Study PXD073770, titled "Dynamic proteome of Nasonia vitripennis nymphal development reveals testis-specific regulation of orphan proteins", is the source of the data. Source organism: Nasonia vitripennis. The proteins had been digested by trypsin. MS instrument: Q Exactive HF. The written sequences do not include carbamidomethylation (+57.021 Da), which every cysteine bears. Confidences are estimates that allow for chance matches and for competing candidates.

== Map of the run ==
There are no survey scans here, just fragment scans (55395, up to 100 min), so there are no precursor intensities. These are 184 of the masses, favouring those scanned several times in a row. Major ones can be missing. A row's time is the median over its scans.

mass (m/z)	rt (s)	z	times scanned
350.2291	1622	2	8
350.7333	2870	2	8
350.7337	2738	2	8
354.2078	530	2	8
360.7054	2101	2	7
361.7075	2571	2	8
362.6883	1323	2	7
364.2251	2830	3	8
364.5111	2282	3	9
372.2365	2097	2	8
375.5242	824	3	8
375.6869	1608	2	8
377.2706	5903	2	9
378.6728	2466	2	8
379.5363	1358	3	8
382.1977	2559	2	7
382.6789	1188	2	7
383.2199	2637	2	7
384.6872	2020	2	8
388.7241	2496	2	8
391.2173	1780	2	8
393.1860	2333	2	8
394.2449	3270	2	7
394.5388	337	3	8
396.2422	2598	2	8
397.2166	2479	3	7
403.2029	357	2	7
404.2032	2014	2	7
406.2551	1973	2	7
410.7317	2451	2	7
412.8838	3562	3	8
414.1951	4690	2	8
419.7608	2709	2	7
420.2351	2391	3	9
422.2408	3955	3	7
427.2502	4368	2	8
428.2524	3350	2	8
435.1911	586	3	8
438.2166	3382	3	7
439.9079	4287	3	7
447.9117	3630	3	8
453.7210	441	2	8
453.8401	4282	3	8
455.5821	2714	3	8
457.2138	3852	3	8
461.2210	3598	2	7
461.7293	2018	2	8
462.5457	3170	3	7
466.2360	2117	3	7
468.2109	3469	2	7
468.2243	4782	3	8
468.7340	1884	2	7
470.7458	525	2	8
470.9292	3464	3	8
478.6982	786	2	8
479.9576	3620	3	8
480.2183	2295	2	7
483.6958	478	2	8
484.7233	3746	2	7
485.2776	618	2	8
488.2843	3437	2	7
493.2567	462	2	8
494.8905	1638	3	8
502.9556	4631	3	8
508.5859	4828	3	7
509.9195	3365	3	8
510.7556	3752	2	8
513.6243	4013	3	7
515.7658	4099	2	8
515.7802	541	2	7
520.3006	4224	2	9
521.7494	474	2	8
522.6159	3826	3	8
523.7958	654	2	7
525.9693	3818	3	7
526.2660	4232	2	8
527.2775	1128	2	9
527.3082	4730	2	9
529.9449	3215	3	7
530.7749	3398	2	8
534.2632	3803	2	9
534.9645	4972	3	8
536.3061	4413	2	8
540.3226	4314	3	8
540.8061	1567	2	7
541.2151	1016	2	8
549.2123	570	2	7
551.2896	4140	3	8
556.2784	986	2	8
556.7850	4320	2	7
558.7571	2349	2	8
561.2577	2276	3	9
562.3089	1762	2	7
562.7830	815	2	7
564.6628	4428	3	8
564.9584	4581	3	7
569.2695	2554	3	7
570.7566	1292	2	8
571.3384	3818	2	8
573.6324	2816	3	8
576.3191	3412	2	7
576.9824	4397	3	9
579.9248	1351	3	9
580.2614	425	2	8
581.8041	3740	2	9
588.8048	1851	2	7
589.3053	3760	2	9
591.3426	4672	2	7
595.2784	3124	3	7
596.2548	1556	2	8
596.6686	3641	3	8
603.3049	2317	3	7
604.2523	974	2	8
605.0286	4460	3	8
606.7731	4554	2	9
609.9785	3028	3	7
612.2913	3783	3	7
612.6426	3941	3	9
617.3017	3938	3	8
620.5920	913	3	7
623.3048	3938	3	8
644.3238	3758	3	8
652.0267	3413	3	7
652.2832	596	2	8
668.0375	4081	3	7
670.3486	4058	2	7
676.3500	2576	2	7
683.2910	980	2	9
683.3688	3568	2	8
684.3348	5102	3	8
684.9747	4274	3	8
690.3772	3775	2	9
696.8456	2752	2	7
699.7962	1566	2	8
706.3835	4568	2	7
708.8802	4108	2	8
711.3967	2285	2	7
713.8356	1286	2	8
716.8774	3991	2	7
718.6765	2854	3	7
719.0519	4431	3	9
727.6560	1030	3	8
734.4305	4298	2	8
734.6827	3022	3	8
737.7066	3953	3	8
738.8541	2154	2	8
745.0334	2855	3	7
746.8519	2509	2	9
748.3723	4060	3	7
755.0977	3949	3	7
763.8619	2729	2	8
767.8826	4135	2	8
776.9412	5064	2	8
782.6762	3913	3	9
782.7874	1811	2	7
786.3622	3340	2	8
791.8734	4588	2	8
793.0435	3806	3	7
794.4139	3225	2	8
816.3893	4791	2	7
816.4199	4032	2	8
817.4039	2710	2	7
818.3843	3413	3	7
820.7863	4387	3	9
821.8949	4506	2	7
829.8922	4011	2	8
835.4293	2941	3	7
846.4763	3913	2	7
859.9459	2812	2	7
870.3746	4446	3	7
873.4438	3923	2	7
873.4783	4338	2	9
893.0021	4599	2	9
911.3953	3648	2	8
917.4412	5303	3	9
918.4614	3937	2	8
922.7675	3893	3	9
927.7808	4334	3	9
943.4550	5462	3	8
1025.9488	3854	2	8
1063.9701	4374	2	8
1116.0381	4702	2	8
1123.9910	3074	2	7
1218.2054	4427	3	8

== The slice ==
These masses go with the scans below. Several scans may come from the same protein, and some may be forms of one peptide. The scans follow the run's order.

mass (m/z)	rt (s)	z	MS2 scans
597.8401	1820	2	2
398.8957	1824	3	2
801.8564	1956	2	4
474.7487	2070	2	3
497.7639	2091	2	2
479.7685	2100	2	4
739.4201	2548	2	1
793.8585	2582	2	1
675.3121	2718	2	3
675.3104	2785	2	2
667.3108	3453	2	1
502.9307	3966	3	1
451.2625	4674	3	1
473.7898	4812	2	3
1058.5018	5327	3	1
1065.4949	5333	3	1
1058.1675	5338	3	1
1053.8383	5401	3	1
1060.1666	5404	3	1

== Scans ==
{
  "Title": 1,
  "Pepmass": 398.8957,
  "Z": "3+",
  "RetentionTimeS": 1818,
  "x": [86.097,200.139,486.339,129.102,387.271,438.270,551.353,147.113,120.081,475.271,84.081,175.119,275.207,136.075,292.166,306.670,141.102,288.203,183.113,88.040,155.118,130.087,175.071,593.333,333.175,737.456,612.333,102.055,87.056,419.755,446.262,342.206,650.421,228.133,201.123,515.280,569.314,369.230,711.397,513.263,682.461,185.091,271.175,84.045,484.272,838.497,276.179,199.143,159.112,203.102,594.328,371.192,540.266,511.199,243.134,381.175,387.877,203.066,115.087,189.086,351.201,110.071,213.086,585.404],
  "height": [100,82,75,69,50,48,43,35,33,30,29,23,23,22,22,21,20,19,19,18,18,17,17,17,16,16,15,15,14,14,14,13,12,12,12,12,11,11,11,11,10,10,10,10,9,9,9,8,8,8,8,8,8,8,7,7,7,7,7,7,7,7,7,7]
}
Matched peaks: L/I immonium 86.097, a2 200.139, y1-H2O 129.102, y3 438.270, y4 551.353, y1 147.113, y8-H2O^2 475.271, K-NH3 immonium 84.081, y2 275.207, Y immonium 136.075, int YK 292.166, y1-NH3 130.087, y6 737.456, E immonium 102.055, a1 87.056, y7^2 419.755, y5 650.421, b2 228.133, y6^2 369.230, E-H2O immonium 84.045, y8^2 484.272, y7 838.497, y4^2 276.179, int IE 243.134, int TS 189.086
Plausible peptides:
#1 NIETSVIYKK (almost certain)
From: Glycine N-methyltransferase (A0A7M7G6U1)

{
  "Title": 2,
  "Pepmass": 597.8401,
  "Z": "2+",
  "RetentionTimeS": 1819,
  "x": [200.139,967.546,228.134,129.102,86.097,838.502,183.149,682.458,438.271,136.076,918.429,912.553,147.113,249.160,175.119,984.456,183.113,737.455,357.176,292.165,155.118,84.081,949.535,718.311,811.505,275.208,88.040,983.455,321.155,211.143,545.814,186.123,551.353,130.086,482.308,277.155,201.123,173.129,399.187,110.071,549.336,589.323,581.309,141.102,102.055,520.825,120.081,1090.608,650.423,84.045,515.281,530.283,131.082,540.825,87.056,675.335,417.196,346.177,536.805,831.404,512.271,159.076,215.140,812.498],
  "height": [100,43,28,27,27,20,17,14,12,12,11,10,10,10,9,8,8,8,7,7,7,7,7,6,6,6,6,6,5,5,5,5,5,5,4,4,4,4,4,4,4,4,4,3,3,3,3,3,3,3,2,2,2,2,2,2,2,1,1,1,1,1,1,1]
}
Same neutral mass as scan 1, in a different charge state and at about the same time. Recurring here: that scan's b2, y1, y2, y3, y4, y5, y6 and y7.
Matched peaks: a2 200.139, y8 967.546, b2 228.134, y1-H2O 129.102, L/I immonium 86.097, y7 838.502, y3 438.271, Y immonium 136.076, y1 147.113, int IY-CO 249.160, y6 737.455, b3 357.176, int YK 292.165, K-NH3 immonium 84.081, y8-H2O 949.535, y2 275.208, y4 551.353, y1-NH3 130.086, int IY 277.155, precursor-NH3^2 589.323, E immonium 102.055, y5 650.423, E-H2O immonium 84.045, a1 87.056, int ETSV 417.196
Plausible peptides:
#1 NIETSVIYKK (almost certain)
From: Glycine N-methyltransferase (A0A7M7G6U1)

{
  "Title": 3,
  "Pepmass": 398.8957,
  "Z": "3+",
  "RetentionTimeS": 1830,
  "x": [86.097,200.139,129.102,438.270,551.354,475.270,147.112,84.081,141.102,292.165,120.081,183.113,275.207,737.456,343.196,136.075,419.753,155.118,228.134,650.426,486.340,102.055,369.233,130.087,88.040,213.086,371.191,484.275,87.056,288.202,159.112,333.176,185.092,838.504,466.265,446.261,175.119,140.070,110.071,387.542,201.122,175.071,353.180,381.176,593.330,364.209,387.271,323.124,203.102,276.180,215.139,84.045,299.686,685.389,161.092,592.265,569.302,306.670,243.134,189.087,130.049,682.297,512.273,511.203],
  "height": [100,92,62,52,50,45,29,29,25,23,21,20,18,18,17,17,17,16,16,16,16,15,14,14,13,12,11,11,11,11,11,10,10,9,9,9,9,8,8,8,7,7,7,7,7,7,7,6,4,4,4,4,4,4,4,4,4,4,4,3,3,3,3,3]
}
The same precursor as scan 1 and at about the same time. The peaks in common include that scan's y4, y4^2, y5, y6, y6^2, y7, y7^2 and y8^2.
Matched peaks: L/I immonium 86.097, a2 200.139, y1-H2O 129.102, y3 438.270, y4 551.354, y8-H2O^2 475.270, y1 147.112, K-NH3 immonium 84.081, int YK 292.165, y2 275.207, y6 737.456, Y immonium 136.075, y7^2 419.753, b2 228.134, y5 650.426, E immonium 102.055, y6^2 369.233, y1-NH3 130.087, y8^2 484.275, a1 87.056, y7 838.504, y4^2 276.180, int IE-CO 215.139, E-H2O immonium 84.045, int TS-CO 161.092, int IE 243.134, int TS 189.087
Plausible peptides:
#1 NIETSVIYKK (almost certain)
From: Glycine N-methyltransferase (A0A7M7G6U1)

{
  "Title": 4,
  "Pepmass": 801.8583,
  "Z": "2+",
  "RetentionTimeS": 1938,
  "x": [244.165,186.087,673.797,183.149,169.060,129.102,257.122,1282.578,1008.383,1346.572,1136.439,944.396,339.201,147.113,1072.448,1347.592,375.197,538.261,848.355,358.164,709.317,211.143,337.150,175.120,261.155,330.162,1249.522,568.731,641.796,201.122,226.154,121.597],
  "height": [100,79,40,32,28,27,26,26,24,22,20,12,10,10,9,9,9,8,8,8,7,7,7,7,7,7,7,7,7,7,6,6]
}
Matched peaks: b2 186.087, y10^2 673.797, int PI-CO 183.149, b2-NH3 169.060, y1-H2O 129.102, b3 257.122, y10-CH4SO 1282.578, y7 1008.383, y10 1346.572, y8 1136.439, y7-CH4SO 944.396, int PIQ 339.201, y1 147.113, y8-CH4SO 1072.448, y3 375.197, y4 538.261, y6 848.355, y11^2 709.317, int PI 211.143, b4-NH3 337.150, y2 261.155, y9 1249.522, y8^2 568.731, y10-CH4SO^2 641.796
Plausible peptides:
#1 GQAPIQCM[+15.9949]YYNNK (almost certain)
From: Glycine N-methyltransferase (A0A7M7G6U1)

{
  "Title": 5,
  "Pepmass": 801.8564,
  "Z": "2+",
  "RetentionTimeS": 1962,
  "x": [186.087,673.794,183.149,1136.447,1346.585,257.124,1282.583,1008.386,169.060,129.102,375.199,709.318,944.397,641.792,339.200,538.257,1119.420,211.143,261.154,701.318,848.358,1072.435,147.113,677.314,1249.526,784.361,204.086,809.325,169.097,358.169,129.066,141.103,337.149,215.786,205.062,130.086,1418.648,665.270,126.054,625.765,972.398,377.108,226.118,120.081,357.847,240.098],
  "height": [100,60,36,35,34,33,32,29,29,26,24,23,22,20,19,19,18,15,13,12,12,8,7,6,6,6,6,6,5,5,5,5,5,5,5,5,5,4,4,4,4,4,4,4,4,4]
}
The same precursor as scan 4 and at about the same time. Shared peaks include scan 4's y4, y6, y7, y8, y9, y10, y10^2 and y11^2.
Matched peaks: b2 186.087, y10^2 673.794, int PI-CO 183.149, y8 1136.447, y10 1346.585, b3 257.124, y10-CH4SO 1282.583, y7 1008.386, b2-NH3 169.060, y1-H2O 129.102, y3 375.199, y11^2 709.318, y10-CH4SO^2 641.792, int PIQ 339.200, y4 538.257, y8-NH3 1119.420, int PI 211.143, y2 261.154, y5 701.318, y6 848.358, y1 147.113, y11-CH4SO^2 677.314, y9 1249.526, y6-CH4SO 784.361, int PIQCM[+15.9949]Y 809.325, int AP 169.097, y3-NH3 358.169, int AP-CO 141.103, b4-NH3 337.149, y1-NH3 130.086, b3-NH3 240.098
Plausible peptides:
#1 GQAPIQCM[+15.9949]YYNNK (almost certain)
From: Glycine N-methyltransferase (A0A7M7G6U1)

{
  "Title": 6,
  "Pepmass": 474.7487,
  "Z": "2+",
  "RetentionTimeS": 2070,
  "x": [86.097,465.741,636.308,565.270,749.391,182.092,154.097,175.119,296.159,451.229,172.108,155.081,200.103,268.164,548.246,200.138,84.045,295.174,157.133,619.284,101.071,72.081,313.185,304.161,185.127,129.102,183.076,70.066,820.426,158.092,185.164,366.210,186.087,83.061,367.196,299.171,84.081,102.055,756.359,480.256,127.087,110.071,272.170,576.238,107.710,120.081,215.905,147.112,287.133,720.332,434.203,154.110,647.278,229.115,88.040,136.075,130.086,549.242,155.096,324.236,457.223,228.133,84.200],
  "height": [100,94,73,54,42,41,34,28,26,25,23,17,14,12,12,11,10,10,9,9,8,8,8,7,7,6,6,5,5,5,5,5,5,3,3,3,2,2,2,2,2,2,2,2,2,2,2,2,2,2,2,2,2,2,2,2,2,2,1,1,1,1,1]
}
Matched peaks: L/I immonium 86.097, precursor-H2O^2 465.741, y5 636.308, y4 565.270, y6 749.391, b2-H2O 182.092, y1 175.119, b3-NH3 296.159, y3 451.229, a2 172.108, b2 200.103, y4-NH3 548.246, E-H2O immonium 84.045, b3-H2O 295.174, int AL-CO 157.133, y5-NH3 619.284, a1 101.071, b3 313.185, y2 304.161, int AL 185.127, b2-NH3 183.076, y7 820.426, y1-NH3 158.092, b4-H2O 366.210, int AN 186.087, b4-NH3 367.196, int LAN 299.171, E immonium 102.055, b7-H2O 756.359, b5-H2O 480.256, F immonium 120.081, y2-NH3 287.133, y3-NH3 434.203
Plausible peptides:
#1 QALANFER (almost certain)
From: Glycine N-methyltransferase (A0A7M7G6U1)

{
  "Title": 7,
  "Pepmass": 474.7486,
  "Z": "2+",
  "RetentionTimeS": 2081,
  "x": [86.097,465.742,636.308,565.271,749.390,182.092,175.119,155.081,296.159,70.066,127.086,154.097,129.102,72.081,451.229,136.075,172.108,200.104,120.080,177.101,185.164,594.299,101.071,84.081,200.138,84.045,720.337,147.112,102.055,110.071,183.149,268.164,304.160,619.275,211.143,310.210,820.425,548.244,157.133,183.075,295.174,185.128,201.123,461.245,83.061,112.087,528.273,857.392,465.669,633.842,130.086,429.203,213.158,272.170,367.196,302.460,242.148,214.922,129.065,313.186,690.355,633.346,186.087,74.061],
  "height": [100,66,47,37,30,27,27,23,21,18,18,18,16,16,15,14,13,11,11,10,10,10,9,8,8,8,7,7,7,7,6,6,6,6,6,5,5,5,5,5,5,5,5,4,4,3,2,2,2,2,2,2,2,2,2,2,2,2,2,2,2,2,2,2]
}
Same precursor as scan 6 and at about the same time. Shared peaks include scan 6's b3, y1, y2, y3, y4, y5, y6 and y7.
Matched peaks: L/I immonium 86.097, precursor-H2O^2 465.742, y5 636.308, y4 565.271, y6 749.390, b2-H2O 182.092, y1 175.119, b3-NH3 296.159, y3 451.229, a2 172.108, b2 200.104, F immonium 120.080, a1 101.071, E-H2O immonium 84.045, E immonium 102.055, y2 304.160, y5-NH3 619.275, y7 820.425, y4-NH3 548.244, int AL-CO 157.133, b2-NH3 183.075, b3-H2O 295.174, int AL 185.128, R-NH3 immonium 112.087, b4-NH3 367.196, b3 313.186, int AN 186.087
Plausible peptides:
#1 QALANFER (almost certain)
From: Glycine N-methyltransferase (A0A7M7G6U1)

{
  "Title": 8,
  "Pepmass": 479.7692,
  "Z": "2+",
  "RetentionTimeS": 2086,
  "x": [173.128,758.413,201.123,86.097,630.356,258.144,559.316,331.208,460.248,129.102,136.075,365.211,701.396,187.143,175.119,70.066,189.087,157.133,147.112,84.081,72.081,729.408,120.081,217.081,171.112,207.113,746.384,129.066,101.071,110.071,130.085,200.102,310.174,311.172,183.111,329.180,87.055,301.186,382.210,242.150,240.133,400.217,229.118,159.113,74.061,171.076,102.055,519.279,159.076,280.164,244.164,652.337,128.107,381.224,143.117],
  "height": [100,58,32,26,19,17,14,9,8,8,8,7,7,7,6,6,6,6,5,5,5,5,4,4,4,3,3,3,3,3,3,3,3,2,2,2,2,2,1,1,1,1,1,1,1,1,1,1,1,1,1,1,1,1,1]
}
Matched peaks: a2 173.128, y8 758.413, b2 201.123, L/I immonium 86.097, y6 630.356, b3 258.144, y5 559.316, y3 331.208, y4 460.248, y7 701.396, y1 175.119, V immonium 72.081, int LG 171.112, int GA 129.066, int GA-CO 101.071, int GAA 200.102, b4-H2O 311.172, b2-H2O 183.111, b4 329.180, a4 301.186, b5-H2O 382.210, int LGA 242.150, b3-H2O 240.133, b5 400.217, int VE 229.118, E immonium 102.055, y5^2 280.164, int LG-CO 143.117
Plausible peptides:
#1 SLGAAVEGVR (almost certain)
From: Glycine N-methyltransferase (A0A7M7G6U1)

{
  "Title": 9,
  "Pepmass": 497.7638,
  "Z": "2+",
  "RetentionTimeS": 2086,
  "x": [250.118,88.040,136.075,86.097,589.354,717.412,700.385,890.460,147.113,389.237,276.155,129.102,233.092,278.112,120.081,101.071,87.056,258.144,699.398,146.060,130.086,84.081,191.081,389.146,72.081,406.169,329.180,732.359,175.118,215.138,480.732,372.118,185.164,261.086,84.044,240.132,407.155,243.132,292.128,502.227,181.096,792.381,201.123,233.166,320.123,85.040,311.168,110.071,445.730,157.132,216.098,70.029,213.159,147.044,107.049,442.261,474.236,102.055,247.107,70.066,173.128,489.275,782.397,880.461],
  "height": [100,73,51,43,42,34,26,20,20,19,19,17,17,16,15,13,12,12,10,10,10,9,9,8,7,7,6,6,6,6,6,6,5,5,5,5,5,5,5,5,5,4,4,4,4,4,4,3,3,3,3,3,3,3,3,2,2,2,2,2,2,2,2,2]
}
Matched peaks: a2 250.118, Y immonium 136.075, L/I immonium 86.097, y5 589.354, y6 717.412, y6-NH3 700.385, y1 147.113, y3 389.237, y2 276.155, y1-H2O 129.102, b2 278.112, Q immonium 101.071, a1 87.056, y2-H2O 258.144, y6-H2O 699.398, y1-NH3 130.086, K-NH3 immonium 84.081, b3-NH3 389.146, b3 406.169, int QSI 329.180, int IE-CO 215.138, b2-NH3 261.086, E-H2O immonium 84.044, int IE 243.132, int YQ 292.128, int SI 201.123, int QSI-H2O 311.168, int QS 216.098, int QSII 442.261, E immonium 102.055, int SI-CO 173.128, y7 880.461
Plausible peptides:
#1 NYQSIIEK (almost certain)
From: Glycine N-methyltransferase (A0A7M7G6U1)

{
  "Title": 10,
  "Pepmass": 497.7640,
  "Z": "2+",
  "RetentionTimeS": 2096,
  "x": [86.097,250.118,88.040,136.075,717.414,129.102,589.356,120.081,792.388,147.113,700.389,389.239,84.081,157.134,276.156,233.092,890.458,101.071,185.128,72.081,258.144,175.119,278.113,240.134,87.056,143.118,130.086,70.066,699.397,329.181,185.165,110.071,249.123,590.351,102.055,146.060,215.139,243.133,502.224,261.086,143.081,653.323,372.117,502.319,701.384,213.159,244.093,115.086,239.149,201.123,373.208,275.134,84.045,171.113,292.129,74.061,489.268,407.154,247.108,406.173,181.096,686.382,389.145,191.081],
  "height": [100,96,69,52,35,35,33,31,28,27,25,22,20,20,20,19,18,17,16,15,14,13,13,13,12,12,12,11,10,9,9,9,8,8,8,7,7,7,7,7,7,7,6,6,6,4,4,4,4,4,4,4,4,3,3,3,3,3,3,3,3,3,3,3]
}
Same precursor as scan 9 and at about the same time. The peaks in common include that scan's b2, b3, y1, y2, y3, y5 and y6.
Matched peaks: L/I immonium 86.097, a2 250.118, Y immonium 136.075, y6 717.414, y1-H2O 129.102, y5 589.356, y1 147.113, y6-NH3 700.389, y3 389.239, K-NH3 immonium 84.081, y2 276.156, Q immonium 101.071, y2-H2O 258.144, b2 278.113, a1 87.056, y1-NH3 130.086, y6-H2O 699.397, int QSI 329.181, E immonium 102.055, int IE-CO 215.139, int IE 243.133, b2-NH3 261.086, y4 502.319, int SI 201.123, E-H2O immonium 84.045, int YQ 292.129, b3 406.173, b3-NH3 389.145
Plausible peptides:
#1 NYQSIIEK (almost certain)
From: Glycine N-methyltransferase (A0A7M7G6U1)

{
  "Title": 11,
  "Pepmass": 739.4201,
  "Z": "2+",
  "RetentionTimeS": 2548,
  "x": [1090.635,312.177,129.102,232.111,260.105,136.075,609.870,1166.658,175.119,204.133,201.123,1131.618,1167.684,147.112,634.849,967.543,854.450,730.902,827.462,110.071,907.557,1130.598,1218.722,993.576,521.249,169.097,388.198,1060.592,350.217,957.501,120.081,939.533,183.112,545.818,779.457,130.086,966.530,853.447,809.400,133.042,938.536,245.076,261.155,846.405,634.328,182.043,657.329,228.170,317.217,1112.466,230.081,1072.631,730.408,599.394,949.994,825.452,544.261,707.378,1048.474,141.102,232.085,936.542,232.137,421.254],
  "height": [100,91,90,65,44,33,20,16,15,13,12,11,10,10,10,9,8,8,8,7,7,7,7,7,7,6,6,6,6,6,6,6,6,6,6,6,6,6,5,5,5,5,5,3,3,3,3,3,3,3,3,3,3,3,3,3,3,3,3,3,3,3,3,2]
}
Matched peaks: y10 1090.635, y2 312.177, a2 232.111, b2 260.105, y11^2 609.870, b11 1166.658, y1 175.119, precursor-NH3^2 730.902, H immonium 110.071, y11 1218.722, y9 993.576, b3 388.198, b9 iso1 939.533, y10^2 545.818, a1 133.042, b9 938.536, int VK 228.170, y10-H2O 1072.631, precursor-H2O^2 730.408, b8 825.452, y8 936.542
Plausible peptides:
#1 CVKPGGLLLIDHR (almost certain)
From: Glycine N-methyltransferase (A0A7M7G6U1)

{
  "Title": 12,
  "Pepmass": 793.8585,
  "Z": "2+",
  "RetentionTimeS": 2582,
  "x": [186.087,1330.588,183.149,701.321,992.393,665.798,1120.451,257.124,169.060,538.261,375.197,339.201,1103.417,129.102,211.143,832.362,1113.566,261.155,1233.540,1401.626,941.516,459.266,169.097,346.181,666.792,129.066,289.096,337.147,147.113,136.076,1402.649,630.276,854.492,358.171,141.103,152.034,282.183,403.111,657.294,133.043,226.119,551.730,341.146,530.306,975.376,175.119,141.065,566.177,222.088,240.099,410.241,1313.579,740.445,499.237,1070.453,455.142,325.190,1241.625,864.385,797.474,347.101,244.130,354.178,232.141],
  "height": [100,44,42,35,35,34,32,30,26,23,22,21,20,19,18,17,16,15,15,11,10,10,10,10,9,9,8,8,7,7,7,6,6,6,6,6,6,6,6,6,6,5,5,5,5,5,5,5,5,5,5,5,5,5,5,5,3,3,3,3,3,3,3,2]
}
Against scan 5, the neutral mass is about 16.00 Da lighter. Shared peaks include scan 5's b2, b3, y1, y2, y3, y4 and y5. Shifted by that mass: scan 5's y6 to 832.362, y7 to 992.393, y8 to 1120.451, y9 to 1233.540, y10 to 1330.588.
Matched peaks: b2 186.087, y10 1330.588, int PI-CO 183.149, y5 701.321, y7 992.393, y10^2 665.798, y8 1120.451, b3 257.124, b2-NH3 169.060, y4 538.261, y3 375.197, int PIQ 339.201, y8-NH3 1103.417, y1-H2O 129.102, int PI 211.143, y6 832.362, y2 261.155, y9 1233.540, y11 1401.626, int AP 169.097, int QC 289.096, b4-NH3 337.147, y1 147.113, Y immonium 136.076, int PIQCM 630.276, y3-NH3 358.171, int AP-CO 141.103, int API 282.183, C(cam) immonium 133.043, y7-NH3 975.376, b3-NH3 240.099, int QAPI 410.241, int CMY 455.142, y2-NH3 244.130, b4 354.178
Plausible peptides:
#1 GQAPIQCMYYNNK (almost certain)
From: Glycine N-methyltransferase (A0A7M7G6U1)
Probably co-isolated: DACQGDSGGPIAINGR, charge 2, m/z 794.36; its peaks: y1 175.119, y2 232.141, y3 346.181, b3 347.101, y4 459.266, y5 530.306, y10 941.516, y12 1113.566, y13 1241.625

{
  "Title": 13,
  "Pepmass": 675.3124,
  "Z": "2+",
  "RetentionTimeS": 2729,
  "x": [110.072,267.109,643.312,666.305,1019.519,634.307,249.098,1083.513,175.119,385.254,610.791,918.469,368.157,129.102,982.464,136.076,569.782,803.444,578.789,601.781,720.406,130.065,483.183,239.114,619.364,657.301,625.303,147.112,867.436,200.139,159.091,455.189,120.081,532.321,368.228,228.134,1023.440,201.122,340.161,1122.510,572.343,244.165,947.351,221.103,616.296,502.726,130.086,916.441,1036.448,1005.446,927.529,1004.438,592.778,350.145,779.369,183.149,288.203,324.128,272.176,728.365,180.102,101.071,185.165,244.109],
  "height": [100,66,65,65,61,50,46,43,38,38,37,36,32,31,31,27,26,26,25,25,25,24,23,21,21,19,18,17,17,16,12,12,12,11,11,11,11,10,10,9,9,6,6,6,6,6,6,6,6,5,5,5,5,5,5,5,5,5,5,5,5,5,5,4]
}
Matched peaks: H immonium 110.072, b2 267.109, precursor-CH4SO^2 643.312, precursor-H2O^2 666.305, y9-CH4SO 1019.519, b2-H2O 249.098, y9 1083.513, y1 175.119, y3 385.254, y10^2 610.791, y8-CH4SO 918.469, b3 368.157, y8 982.464, y7-CH4SO 803.444, y10-CH4SO^2 578.789, y10-H2O^2 601.781, y6 720.406, b4 483.183, a2 239.114, y5 619.364, y7 867.436, a4 455.189, F immonium 120.081, y4 532.321, y3-NH3 368.228, a3 340.161, b8-H2O 947.351, b3-H2O 350.145, y2 288.203
Plausible peptides:
#1 [+42.0106]-SHTDM[+15.9949]TSFPLR (almost certain)
From: Glycine N-methyltransferase (A0A7M7G6U1)

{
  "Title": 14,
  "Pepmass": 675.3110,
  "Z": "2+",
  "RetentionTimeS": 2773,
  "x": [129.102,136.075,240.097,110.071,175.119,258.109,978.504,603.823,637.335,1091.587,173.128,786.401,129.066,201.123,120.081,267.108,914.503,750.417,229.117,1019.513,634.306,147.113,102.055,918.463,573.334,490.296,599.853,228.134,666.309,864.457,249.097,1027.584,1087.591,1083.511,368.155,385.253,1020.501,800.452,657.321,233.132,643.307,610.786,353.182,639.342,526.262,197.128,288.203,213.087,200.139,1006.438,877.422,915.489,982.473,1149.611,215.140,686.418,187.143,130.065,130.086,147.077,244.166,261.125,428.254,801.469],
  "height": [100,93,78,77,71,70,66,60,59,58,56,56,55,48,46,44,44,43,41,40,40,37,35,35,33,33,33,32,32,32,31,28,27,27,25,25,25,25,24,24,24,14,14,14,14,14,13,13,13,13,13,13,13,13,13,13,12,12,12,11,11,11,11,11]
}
The same precursor as scan 13. The peaks in common include scan 13's b2, b3, y1, y2, y3, y8, y9 and y10^2.
Matched peaks: H immonium 110.071, y1 175.119, F immonium 120.081, b2 267.108, y9-CH4SO 1019.513, a1 102.055, y8-CH4SO 918.463, precursor-H2O^2 666.309, b2-H2O 249.097, y9 1083.511, b3 368.155, y3 385.253, precursor-CH4SO^2 643.307, y10^2 610.786, y2 288.203, y8 982.473
Plausible peptides:
#1 [+42.0106]-SHTDM[+15.9949]TSFPLR (almost certain)
From: Glycine N-methyltransferase (A0A7M7G6U1)
Probably co-isolated: EQLNNLM[+15.9949]TTLR, charge 2, m/z 674.85; its peaks: b2 258.109, y4 490.296, y5 637.335, y6 750.417, y7 864.457, y8 978.504, y9 1091.587

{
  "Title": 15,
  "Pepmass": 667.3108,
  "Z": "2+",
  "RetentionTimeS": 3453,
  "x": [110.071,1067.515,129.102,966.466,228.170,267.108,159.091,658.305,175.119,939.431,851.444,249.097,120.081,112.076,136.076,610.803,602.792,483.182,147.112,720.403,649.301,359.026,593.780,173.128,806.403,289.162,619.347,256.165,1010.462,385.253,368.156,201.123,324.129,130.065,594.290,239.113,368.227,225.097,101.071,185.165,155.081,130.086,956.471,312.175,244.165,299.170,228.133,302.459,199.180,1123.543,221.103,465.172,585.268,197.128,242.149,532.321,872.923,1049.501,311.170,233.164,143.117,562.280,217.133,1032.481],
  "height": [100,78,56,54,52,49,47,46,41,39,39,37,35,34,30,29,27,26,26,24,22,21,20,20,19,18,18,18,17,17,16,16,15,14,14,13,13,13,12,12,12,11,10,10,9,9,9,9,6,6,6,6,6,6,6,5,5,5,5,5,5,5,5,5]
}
Relative to scan 14, this peptide measures about 16.00 Da lighter. Shared peaks include that scan's b2, b3, y1 and y3. Shifted by that mass, divided by the ion's charge: that scan's y8 to 966.466, y9 to 1067.515, y10^2 to 602.792.
Matched peaks: H immonium 110.071, y9 1067.515, y8 966.466, b2 267.108, precursor-H2O^2 658.305, y1 175.119, y7 851.444, b2-H2O 249.097, F immonium 120.081, y10^2 602.792, b4 483.182, y6 720.403, y10-H2O^2 593.780, y5 619.347, y3 385.253, b3 368.156, a2 239.113, y3-NH3 368.227, b4-H2O 465.172, y4 532.321, y9-H2O 1049.501
Plausible peptides:
#1 [+42.0106]-SHTDMTSFPLR (almost certain)
From: Glycine N-methyltransferase (A0A7M7G6U1)

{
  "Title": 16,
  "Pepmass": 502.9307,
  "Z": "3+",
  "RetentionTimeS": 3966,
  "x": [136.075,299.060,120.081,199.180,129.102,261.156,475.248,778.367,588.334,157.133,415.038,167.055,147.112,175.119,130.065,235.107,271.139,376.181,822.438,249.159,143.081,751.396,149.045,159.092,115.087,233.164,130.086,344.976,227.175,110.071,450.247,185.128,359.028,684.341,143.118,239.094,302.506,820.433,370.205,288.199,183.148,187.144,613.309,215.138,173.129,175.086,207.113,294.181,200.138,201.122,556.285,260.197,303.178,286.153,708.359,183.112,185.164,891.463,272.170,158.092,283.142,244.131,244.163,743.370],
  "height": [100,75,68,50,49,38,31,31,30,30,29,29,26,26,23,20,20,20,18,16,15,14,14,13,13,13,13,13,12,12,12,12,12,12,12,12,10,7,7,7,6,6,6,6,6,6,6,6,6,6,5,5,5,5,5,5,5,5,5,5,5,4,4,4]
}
Matched peaks: Y immonium 136.075, y1-H2O 129.102, y2 261.156, y4 475.248, y5 588.334, y1 147.112, b3 271.139, y3 376.181, y7 822.438, b2 143.081, y6 751.396, W immonium 159.092, a2 115.087, y1-NH3 130.086, b6 684.341, b4 370.205, b5 556.285, y5-NH3^2 286.153, y2-NH3 244.131
Plausible peptides:
#1 AAQVWQAYIVDNK with an M+1 precursor (almost certain)
From: Glycine N-methyltransferase (A0A7M7G6U1)

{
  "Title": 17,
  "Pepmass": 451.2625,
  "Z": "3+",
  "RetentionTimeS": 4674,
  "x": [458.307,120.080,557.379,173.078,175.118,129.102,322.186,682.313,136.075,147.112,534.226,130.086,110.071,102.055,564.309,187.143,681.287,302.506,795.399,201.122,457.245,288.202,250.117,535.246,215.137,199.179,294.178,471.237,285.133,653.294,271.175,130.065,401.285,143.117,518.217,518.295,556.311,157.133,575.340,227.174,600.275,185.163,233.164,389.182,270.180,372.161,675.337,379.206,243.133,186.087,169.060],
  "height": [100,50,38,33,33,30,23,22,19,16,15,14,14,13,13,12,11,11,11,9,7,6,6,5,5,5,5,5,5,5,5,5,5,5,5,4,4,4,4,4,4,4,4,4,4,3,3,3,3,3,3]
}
Matched peaks: y4 458.307, F immonium 120.080, y5 557.379, y1 175.118, b5 682.313, Y immonium 136.075, E immonium 102.055, b6 795.399, y2 288.202, a2 250.117, b4 535.246, int LL-CO 199.179, y2-NH3 271.175, y3 401.285, b4-NH3 518.217, int KEFL 518.295, int LL 227.174, b3-NH3 389.182, int LVG 270.180
Plausible peptides:
#1 NYKEFLVGLLR (almost certain)
From: Glycine N-methyltransferase (A0A7M7G6U1)

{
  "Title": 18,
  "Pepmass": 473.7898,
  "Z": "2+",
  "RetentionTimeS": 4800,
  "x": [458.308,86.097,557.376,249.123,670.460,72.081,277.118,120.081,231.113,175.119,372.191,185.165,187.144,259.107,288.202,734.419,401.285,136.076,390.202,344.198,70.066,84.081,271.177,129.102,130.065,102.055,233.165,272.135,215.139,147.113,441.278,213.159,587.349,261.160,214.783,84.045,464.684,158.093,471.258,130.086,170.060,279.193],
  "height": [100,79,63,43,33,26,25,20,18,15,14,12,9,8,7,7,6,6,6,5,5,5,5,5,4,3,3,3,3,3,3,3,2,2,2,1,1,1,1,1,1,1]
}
Relative to scan 17, this peptide measures about 405.20 Da lighter. The peaks in common include that scan's y1, y2, y3, y4 and y5. Shifted by that mass: that scan's b5 to 277.118 (b2 here), b6 to 390.202 (b3 here).
Matched peaks: y4 458.308, L/I immonium 86.097, y5 557.376, a2 249.123, y6 670.460, V immonium 72.081, b2 277.118, F immonium 120.081, y1 175.119, b3-H2O 372.191, int LV-CO 185.165, b2-H2O 259.107, y2 288.202, y3 401.285, b3 390.202, y2-NH3 271.177, a1 102.055, int FL-CO 233.165, y4-NH3 441.278, int LV 213.159, int FL 261.160, E-H2O immonium 84.045, y1-NH3 158.093, b4-H2O 471.258, y5^2 279.193
Plausible peptides:
#1 EFLVGLLR (almost certain)
From: Glycine N-methyltransferase (A0A7M7G6U1)

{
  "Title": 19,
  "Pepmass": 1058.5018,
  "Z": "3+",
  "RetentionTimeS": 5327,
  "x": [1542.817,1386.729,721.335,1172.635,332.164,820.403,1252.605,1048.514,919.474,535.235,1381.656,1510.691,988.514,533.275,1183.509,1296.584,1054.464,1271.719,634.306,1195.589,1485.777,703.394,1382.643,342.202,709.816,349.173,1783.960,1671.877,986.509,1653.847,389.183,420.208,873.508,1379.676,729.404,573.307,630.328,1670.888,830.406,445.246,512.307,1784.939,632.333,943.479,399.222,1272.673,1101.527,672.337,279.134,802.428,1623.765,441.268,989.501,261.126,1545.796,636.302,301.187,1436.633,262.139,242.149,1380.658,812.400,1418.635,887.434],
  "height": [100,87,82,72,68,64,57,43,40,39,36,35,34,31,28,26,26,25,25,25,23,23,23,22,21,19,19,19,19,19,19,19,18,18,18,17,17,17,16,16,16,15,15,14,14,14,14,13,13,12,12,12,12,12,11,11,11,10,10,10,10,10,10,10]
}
Matched peaks: y7 721.335, y8 820.403, y12 1252.605, y10 1048.514, y9 919.474, y5 535.235, y13 1381.656, y14 1510.691, y6 634.306, y11 1195.589, b3 342.202, y3 349.173, b10 986.509, y4 420.208, b8 830.406, b5 512.307, int LDVA 399.222, b11 1101.527, b6 672.337, y15 1623.765, b4 441.268, int M[+15.9949]L 261.126, b14 1436.633, y2 262.139, y15^2 812.400, b14-H2O 1418.635, b9 887.434
Plausible peptides:
#1 ILDVACGTGVDSTM[+15.9949]LLEEGFEVVSVDASDK with an M+1 precursor (almost certain)
From: Glycine N-methyltransferase (A0A7M7G6U1)

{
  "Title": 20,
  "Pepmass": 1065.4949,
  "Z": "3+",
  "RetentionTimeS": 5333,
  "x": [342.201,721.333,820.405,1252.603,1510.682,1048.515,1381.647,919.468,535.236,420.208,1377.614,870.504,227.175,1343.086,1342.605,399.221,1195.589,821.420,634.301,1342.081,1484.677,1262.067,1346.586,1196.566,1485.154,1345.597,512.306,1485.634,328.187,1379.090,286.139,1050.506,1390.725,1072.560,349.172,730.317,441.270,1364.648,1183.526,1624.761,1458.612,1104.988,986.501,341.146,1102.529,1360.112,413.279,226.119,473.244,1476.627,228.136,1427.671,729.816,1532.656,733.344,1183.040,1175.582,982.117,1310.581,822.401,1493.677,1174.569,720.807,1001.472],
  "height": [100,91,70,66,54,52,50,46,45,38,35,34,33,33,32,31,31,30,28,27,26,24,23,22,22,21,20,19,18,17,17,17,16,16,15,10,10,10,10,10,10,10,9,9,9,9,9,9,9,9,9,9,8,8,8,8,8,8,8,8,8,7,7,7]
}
Matched peaks: b3 342.201, y7 721.333, y8 820.405, y12 1252.603, y14 1510.682, y10 1048.515, y13 1381.647, y9 919.468, y5 535.236, y4 420.208, y26^2 1377.614, b2 227.175, int LDVA 399.221, y11 1195.589, y6 634.301, y25^2 1342.081, y28^2 1484.677, y24^2 1262.067, b5 512.306, int LDV 328.187, int DVA 286.139, y3 349.172, b4 441.270, b14 1458.612, y20^2 1104.988, b10 986.501, y22^2 1183.040, y14-NH3 1493.677
Plausible peptides:
#1 ILDVACGTGVDSTM[+15.9949]LLEEGFEVVSVDASDK, carrying a sodium ion in place of a proton (+21.982 Da) at an undetermined site (highly likely)
From: Glycine N-methyltransferase (A0A7M7G6U1)

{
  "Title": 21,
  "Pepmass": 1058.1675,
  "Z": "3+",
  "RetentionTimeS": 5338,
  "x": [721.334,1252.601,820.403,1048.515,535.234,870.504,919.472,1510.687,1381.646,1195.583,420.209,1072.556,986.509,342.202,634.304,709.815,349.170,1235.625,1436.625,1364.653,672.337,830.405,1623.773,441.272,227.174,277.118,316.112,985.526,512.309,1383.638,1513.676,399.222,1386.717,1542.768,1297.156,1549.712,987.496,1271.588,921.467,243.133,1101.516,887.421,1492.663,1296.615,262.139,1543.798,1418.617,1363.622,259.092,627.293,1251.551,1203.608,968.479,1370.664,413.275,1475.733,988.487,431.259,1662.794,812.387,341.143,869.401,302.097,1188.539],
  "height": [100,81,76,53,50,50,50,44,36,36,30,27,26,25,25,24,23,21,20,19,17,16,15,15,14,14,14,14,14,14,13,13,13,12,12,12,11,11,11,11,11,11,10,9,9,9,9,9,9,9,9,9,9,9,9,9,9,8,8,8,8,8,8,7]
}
Compared with scan 20, this peptide measures about 21.98 Da lighter. The peaks in common include that scan's y7, y8, y9, y10, y11, y12, y13 and y14. Moved by the same mass: that scan's b14 to 1436.625.
Matched peaks: y7 721.334, y12 1252.601, y8 820.403, y10 1048.515, y5 535.234, y9 919.472, y14 1510.687, y13 1381.646, y11 1195.583, y4 420.209, b3 342.202, y6 634.304, y3 349.170, b14 1436.625, b6 672.337, b8 830.405, y15 1623.773, b4 441.272, b2 227.174, int FE 277.118, int EEG 316.112, b5 512.309, int LDVA 399.222, b15 1549.712, b13-H2O 1271.588, int LE 243.133, b11 1101.516, b9 887.421, y14-H2O 1492.663, y2 262.139, b14-H2O 1418.617, y13-H2O 1363.622, int EE 259.092, b10-H2O 968.479, a4 413.275, b16 1662.794, y15^2 812.387, b12 1188.539
Plausible peptides:
#1 ILDVACGTGVDSTM[+15.9949]LLEEGFEVVSVDASDK (almost certain)
From: Glycine N-methyltransferase (A0A7M7G6U1)

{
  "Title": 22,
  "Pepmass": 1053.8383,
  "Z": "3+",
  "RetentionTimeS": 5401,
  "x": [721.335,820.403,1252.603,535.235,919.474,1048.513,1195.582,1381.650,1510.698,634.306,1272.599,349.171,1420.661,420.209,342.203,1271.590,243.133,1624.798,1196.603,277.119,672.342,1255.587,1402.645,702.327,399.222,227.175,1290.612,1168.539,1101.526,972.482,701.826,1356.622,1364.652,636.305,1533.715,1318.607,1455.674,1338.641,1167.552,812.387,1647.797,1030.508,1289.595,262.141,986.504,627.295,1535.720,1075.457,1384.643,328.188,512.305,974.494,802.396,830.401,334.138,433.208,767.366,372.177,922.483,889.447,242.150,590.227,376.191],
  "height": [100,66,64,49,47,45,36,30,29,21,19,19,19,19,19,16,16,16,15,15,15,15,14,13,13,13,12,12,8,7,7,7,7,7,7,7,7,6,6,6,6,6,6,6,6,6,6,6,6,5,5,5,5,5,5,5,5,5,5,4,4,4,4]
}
Matched peaks: y7 721.335, y8 820.403, y12 1252.603, y5 535.235, y9 919.474, y10 1048.513, y11 1195.582, y13 1381.650, y14 1510.698, y6 634.306, b13-H2O iso1 1272.599, y3 349.171, b14 1420.661, y4 420.209, b3 342.203, b13-H2O 1271.590, int LE 243.133, int FE 277.119, b6 672.342, b14-H2O 1402.645, int LDVA 399.222, b2 227.175, b11 1101.526, b15 1533.715, y15^2 812.387, y10-H2O 1030.508, b13 1289.595, y2 262.141, b10 986.504, int LDV 328.188, b5 512.305, y8-H2O 802.396, b8 830.401, int EGF 334.138, int STML 433.208, int LEE 372.177
Plausible peptides:
#1 ILDVACGTGVDSTMLLEEGFEVVSVDASDK with an M+3 precursor (almost certain)
From: Glycine N-methyltransferase (A0A7M7G6U1)

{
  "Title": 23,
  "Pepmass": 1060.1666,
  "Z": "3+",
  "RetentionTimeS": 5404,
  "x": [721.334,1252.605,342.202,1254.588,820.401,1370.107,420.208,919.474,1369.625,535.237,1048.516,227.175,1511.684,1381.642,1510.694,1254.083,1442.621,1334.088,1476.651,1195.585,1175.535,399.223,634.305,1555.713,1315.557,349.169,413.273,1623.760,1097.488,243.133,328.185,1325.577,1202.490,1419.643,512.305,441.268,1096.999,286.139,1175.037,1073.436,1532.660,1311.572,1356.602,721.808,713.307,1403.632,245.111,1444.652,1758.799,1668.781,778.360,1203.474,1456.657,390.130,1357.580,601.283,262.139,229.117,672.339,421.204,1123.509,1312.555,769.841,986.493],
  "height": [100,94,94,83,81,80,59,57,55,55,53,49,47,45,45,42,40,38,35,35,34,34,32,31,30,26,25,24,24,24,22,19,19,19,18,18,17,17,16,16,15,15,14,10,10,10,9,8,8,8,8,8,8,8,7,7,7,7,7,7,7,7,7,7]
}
Against scan 20, the neutral mass is about 15.98 Da lighter. The peaks in common include scan 20's y7, y8, y9, y10, y11, y12, y13 and y14. Shifted by that mass, divided by the ion's charge: that scan's b14 to 1442.621, y20^2 to 1096.999, y22^2 to 1175.037, y24^2 to 1254.083, y25^2 to 1334.088.
Matched peaks: y7 721.334, y12 1252.605, b3 342.202, y24^2 iso1 1254.588, y8 820.401, y4 420.208, y9 919.474, y26^2 1369.625, y5 535.237, y10 1048.516, b2 227.175, y13 1381.642, y14 1510.694, y24^2 1254.083, b14 1442.621, y25^2 1334.088, y28^2 1476.651, y11 1195.585, y22^2 iso1 1175.535, int LDVA 399.223, y6 634.305, b15 1555.713, y3 349.169, a4 413.273, y15 1623.760, int LE 243.133, int LDV 328.185, y25-NH3^2 1325.577, b5 512.305, b4 441.268, y20^2 1096.999, int DVA 286.139, y22^2 1175.037, b13 1311.572, y2-NH3 245.111, b16 1668.781, y2 262.139, int LD 229.117, b6 672.339, b11 1123.509, b10 986.493
Plausible peptides:
#1 ILDVACGTGVDSTMLLEEGFEVVSVDASDK and a sodium ion in place of a proton (+21.982 Da), position not fixed by the fragments (highly likely)
From: Glycine N-methyltransferase (A0A7M7G6U1)

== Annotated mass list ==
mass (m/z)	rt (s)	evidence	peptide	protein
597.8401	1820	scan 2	NIETSVIYKK	Glycine N-methyltransferase (A0A7M7G6U1)
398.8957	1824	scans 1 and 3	NIETSVIYKK	Glycine N-methyltransferase (A0A7M7G6U1)
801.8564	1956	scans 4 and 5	GQAPIQCM[+15.9949]YYNNK	Glycine N-methyltransferase (A0A7M7G6U1)
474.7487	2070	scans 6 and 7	QALANFER	Glycine N-methyltransferase (A0A7M7G6U1)
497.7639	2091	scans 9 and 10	NYQSIIEK	Glycine N-methyltransferase (A0A7M7G6U1)
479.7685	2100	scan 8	SLGAAVEGVR	Glycine N-methyltransferase (A0A7M7G6U1)
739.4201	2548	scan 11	CVKPGGLLLIDHR	Glycine N-methyltransferase (A0A7M7G6U1)
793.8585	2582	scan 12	GQAPIQCMYYNNK	Glycine N-methyltransferase (A0A7M7G6U1)
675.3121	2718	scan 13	[+42.0106]-SHTDM[+15.9949]TSFPLR	Glycine N-methyltransferase (A0A7M7G6U1)
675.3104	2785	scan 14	[+42.0106]-SHTDM[+15.9949]TSFPLR	Glycine N-methyltransferase (A0A7M7G6U1)
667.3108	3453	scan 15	[+42.0106]-SHTDMTSFPLR	Glycine N-methyltransferase (A0A7M7G6U1)
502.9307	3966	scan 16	AAQVWQAYIVDNK with an M+1 precursor	Glycine N-methyltransferase (A0A7M7G6U1)
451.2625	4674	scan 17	NYKEFLVGLLR	Glycine N-methyltransferase (A0A7M7G6U1)
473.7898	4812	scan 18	EFLVGLLR	Glycine N-methyltransferase (A0A7M7G6U1)
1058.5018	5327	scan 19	ILDVACGTGVDSTM[+15.9949]LLEEGFEVVSVDASDK with an M+1 precursor	Glycine N-methyltransferase (A0A7M7G6U1)
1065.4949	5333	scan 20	ILDVACGTGVDSTM[+15.9949]LLEEGFEVVSVDASDK with a sodium ion in place of a proton (+21.982 Da) (unlocalised)	Glycine N-methyltransferase (A0A7M7G6U1)
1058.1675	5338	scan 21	ILDVACGTGVDSTM[+15.9949]LLEEGFEVVSVDASDK	Glycine N-methyltransferase (A0A7M7G6U1)
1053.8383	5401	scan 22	ILDVACGTGVDSTMLLEEGFEVVSVDASDK with an M+3 precursor	Glycine N-methyltransferase (A0A7M7G6U1)
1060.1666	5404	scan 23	ILDVACGTGVDSTMLLEEGFEVVSVDASDK and a sodium ion in place of a proton (+21.982 Da), position not fixed by the fragments	Glycine N-methyltransferase (A0A7M7G6U1)

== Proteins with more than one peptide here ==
- Scans 1, 2, 3, 4, 5, 6, 7, 8, 9, 10, 11, 12, 13, 14, 15, 16, 17, 18, 19, 20, 21, 22 and 23: 11 peptides of Glycine N-methyltransferase (A0A7M7G6U1). These scans cover residues 13-33, 41-53, 58-68, 75-104, 172-213 and 217-226 of its 302 residues.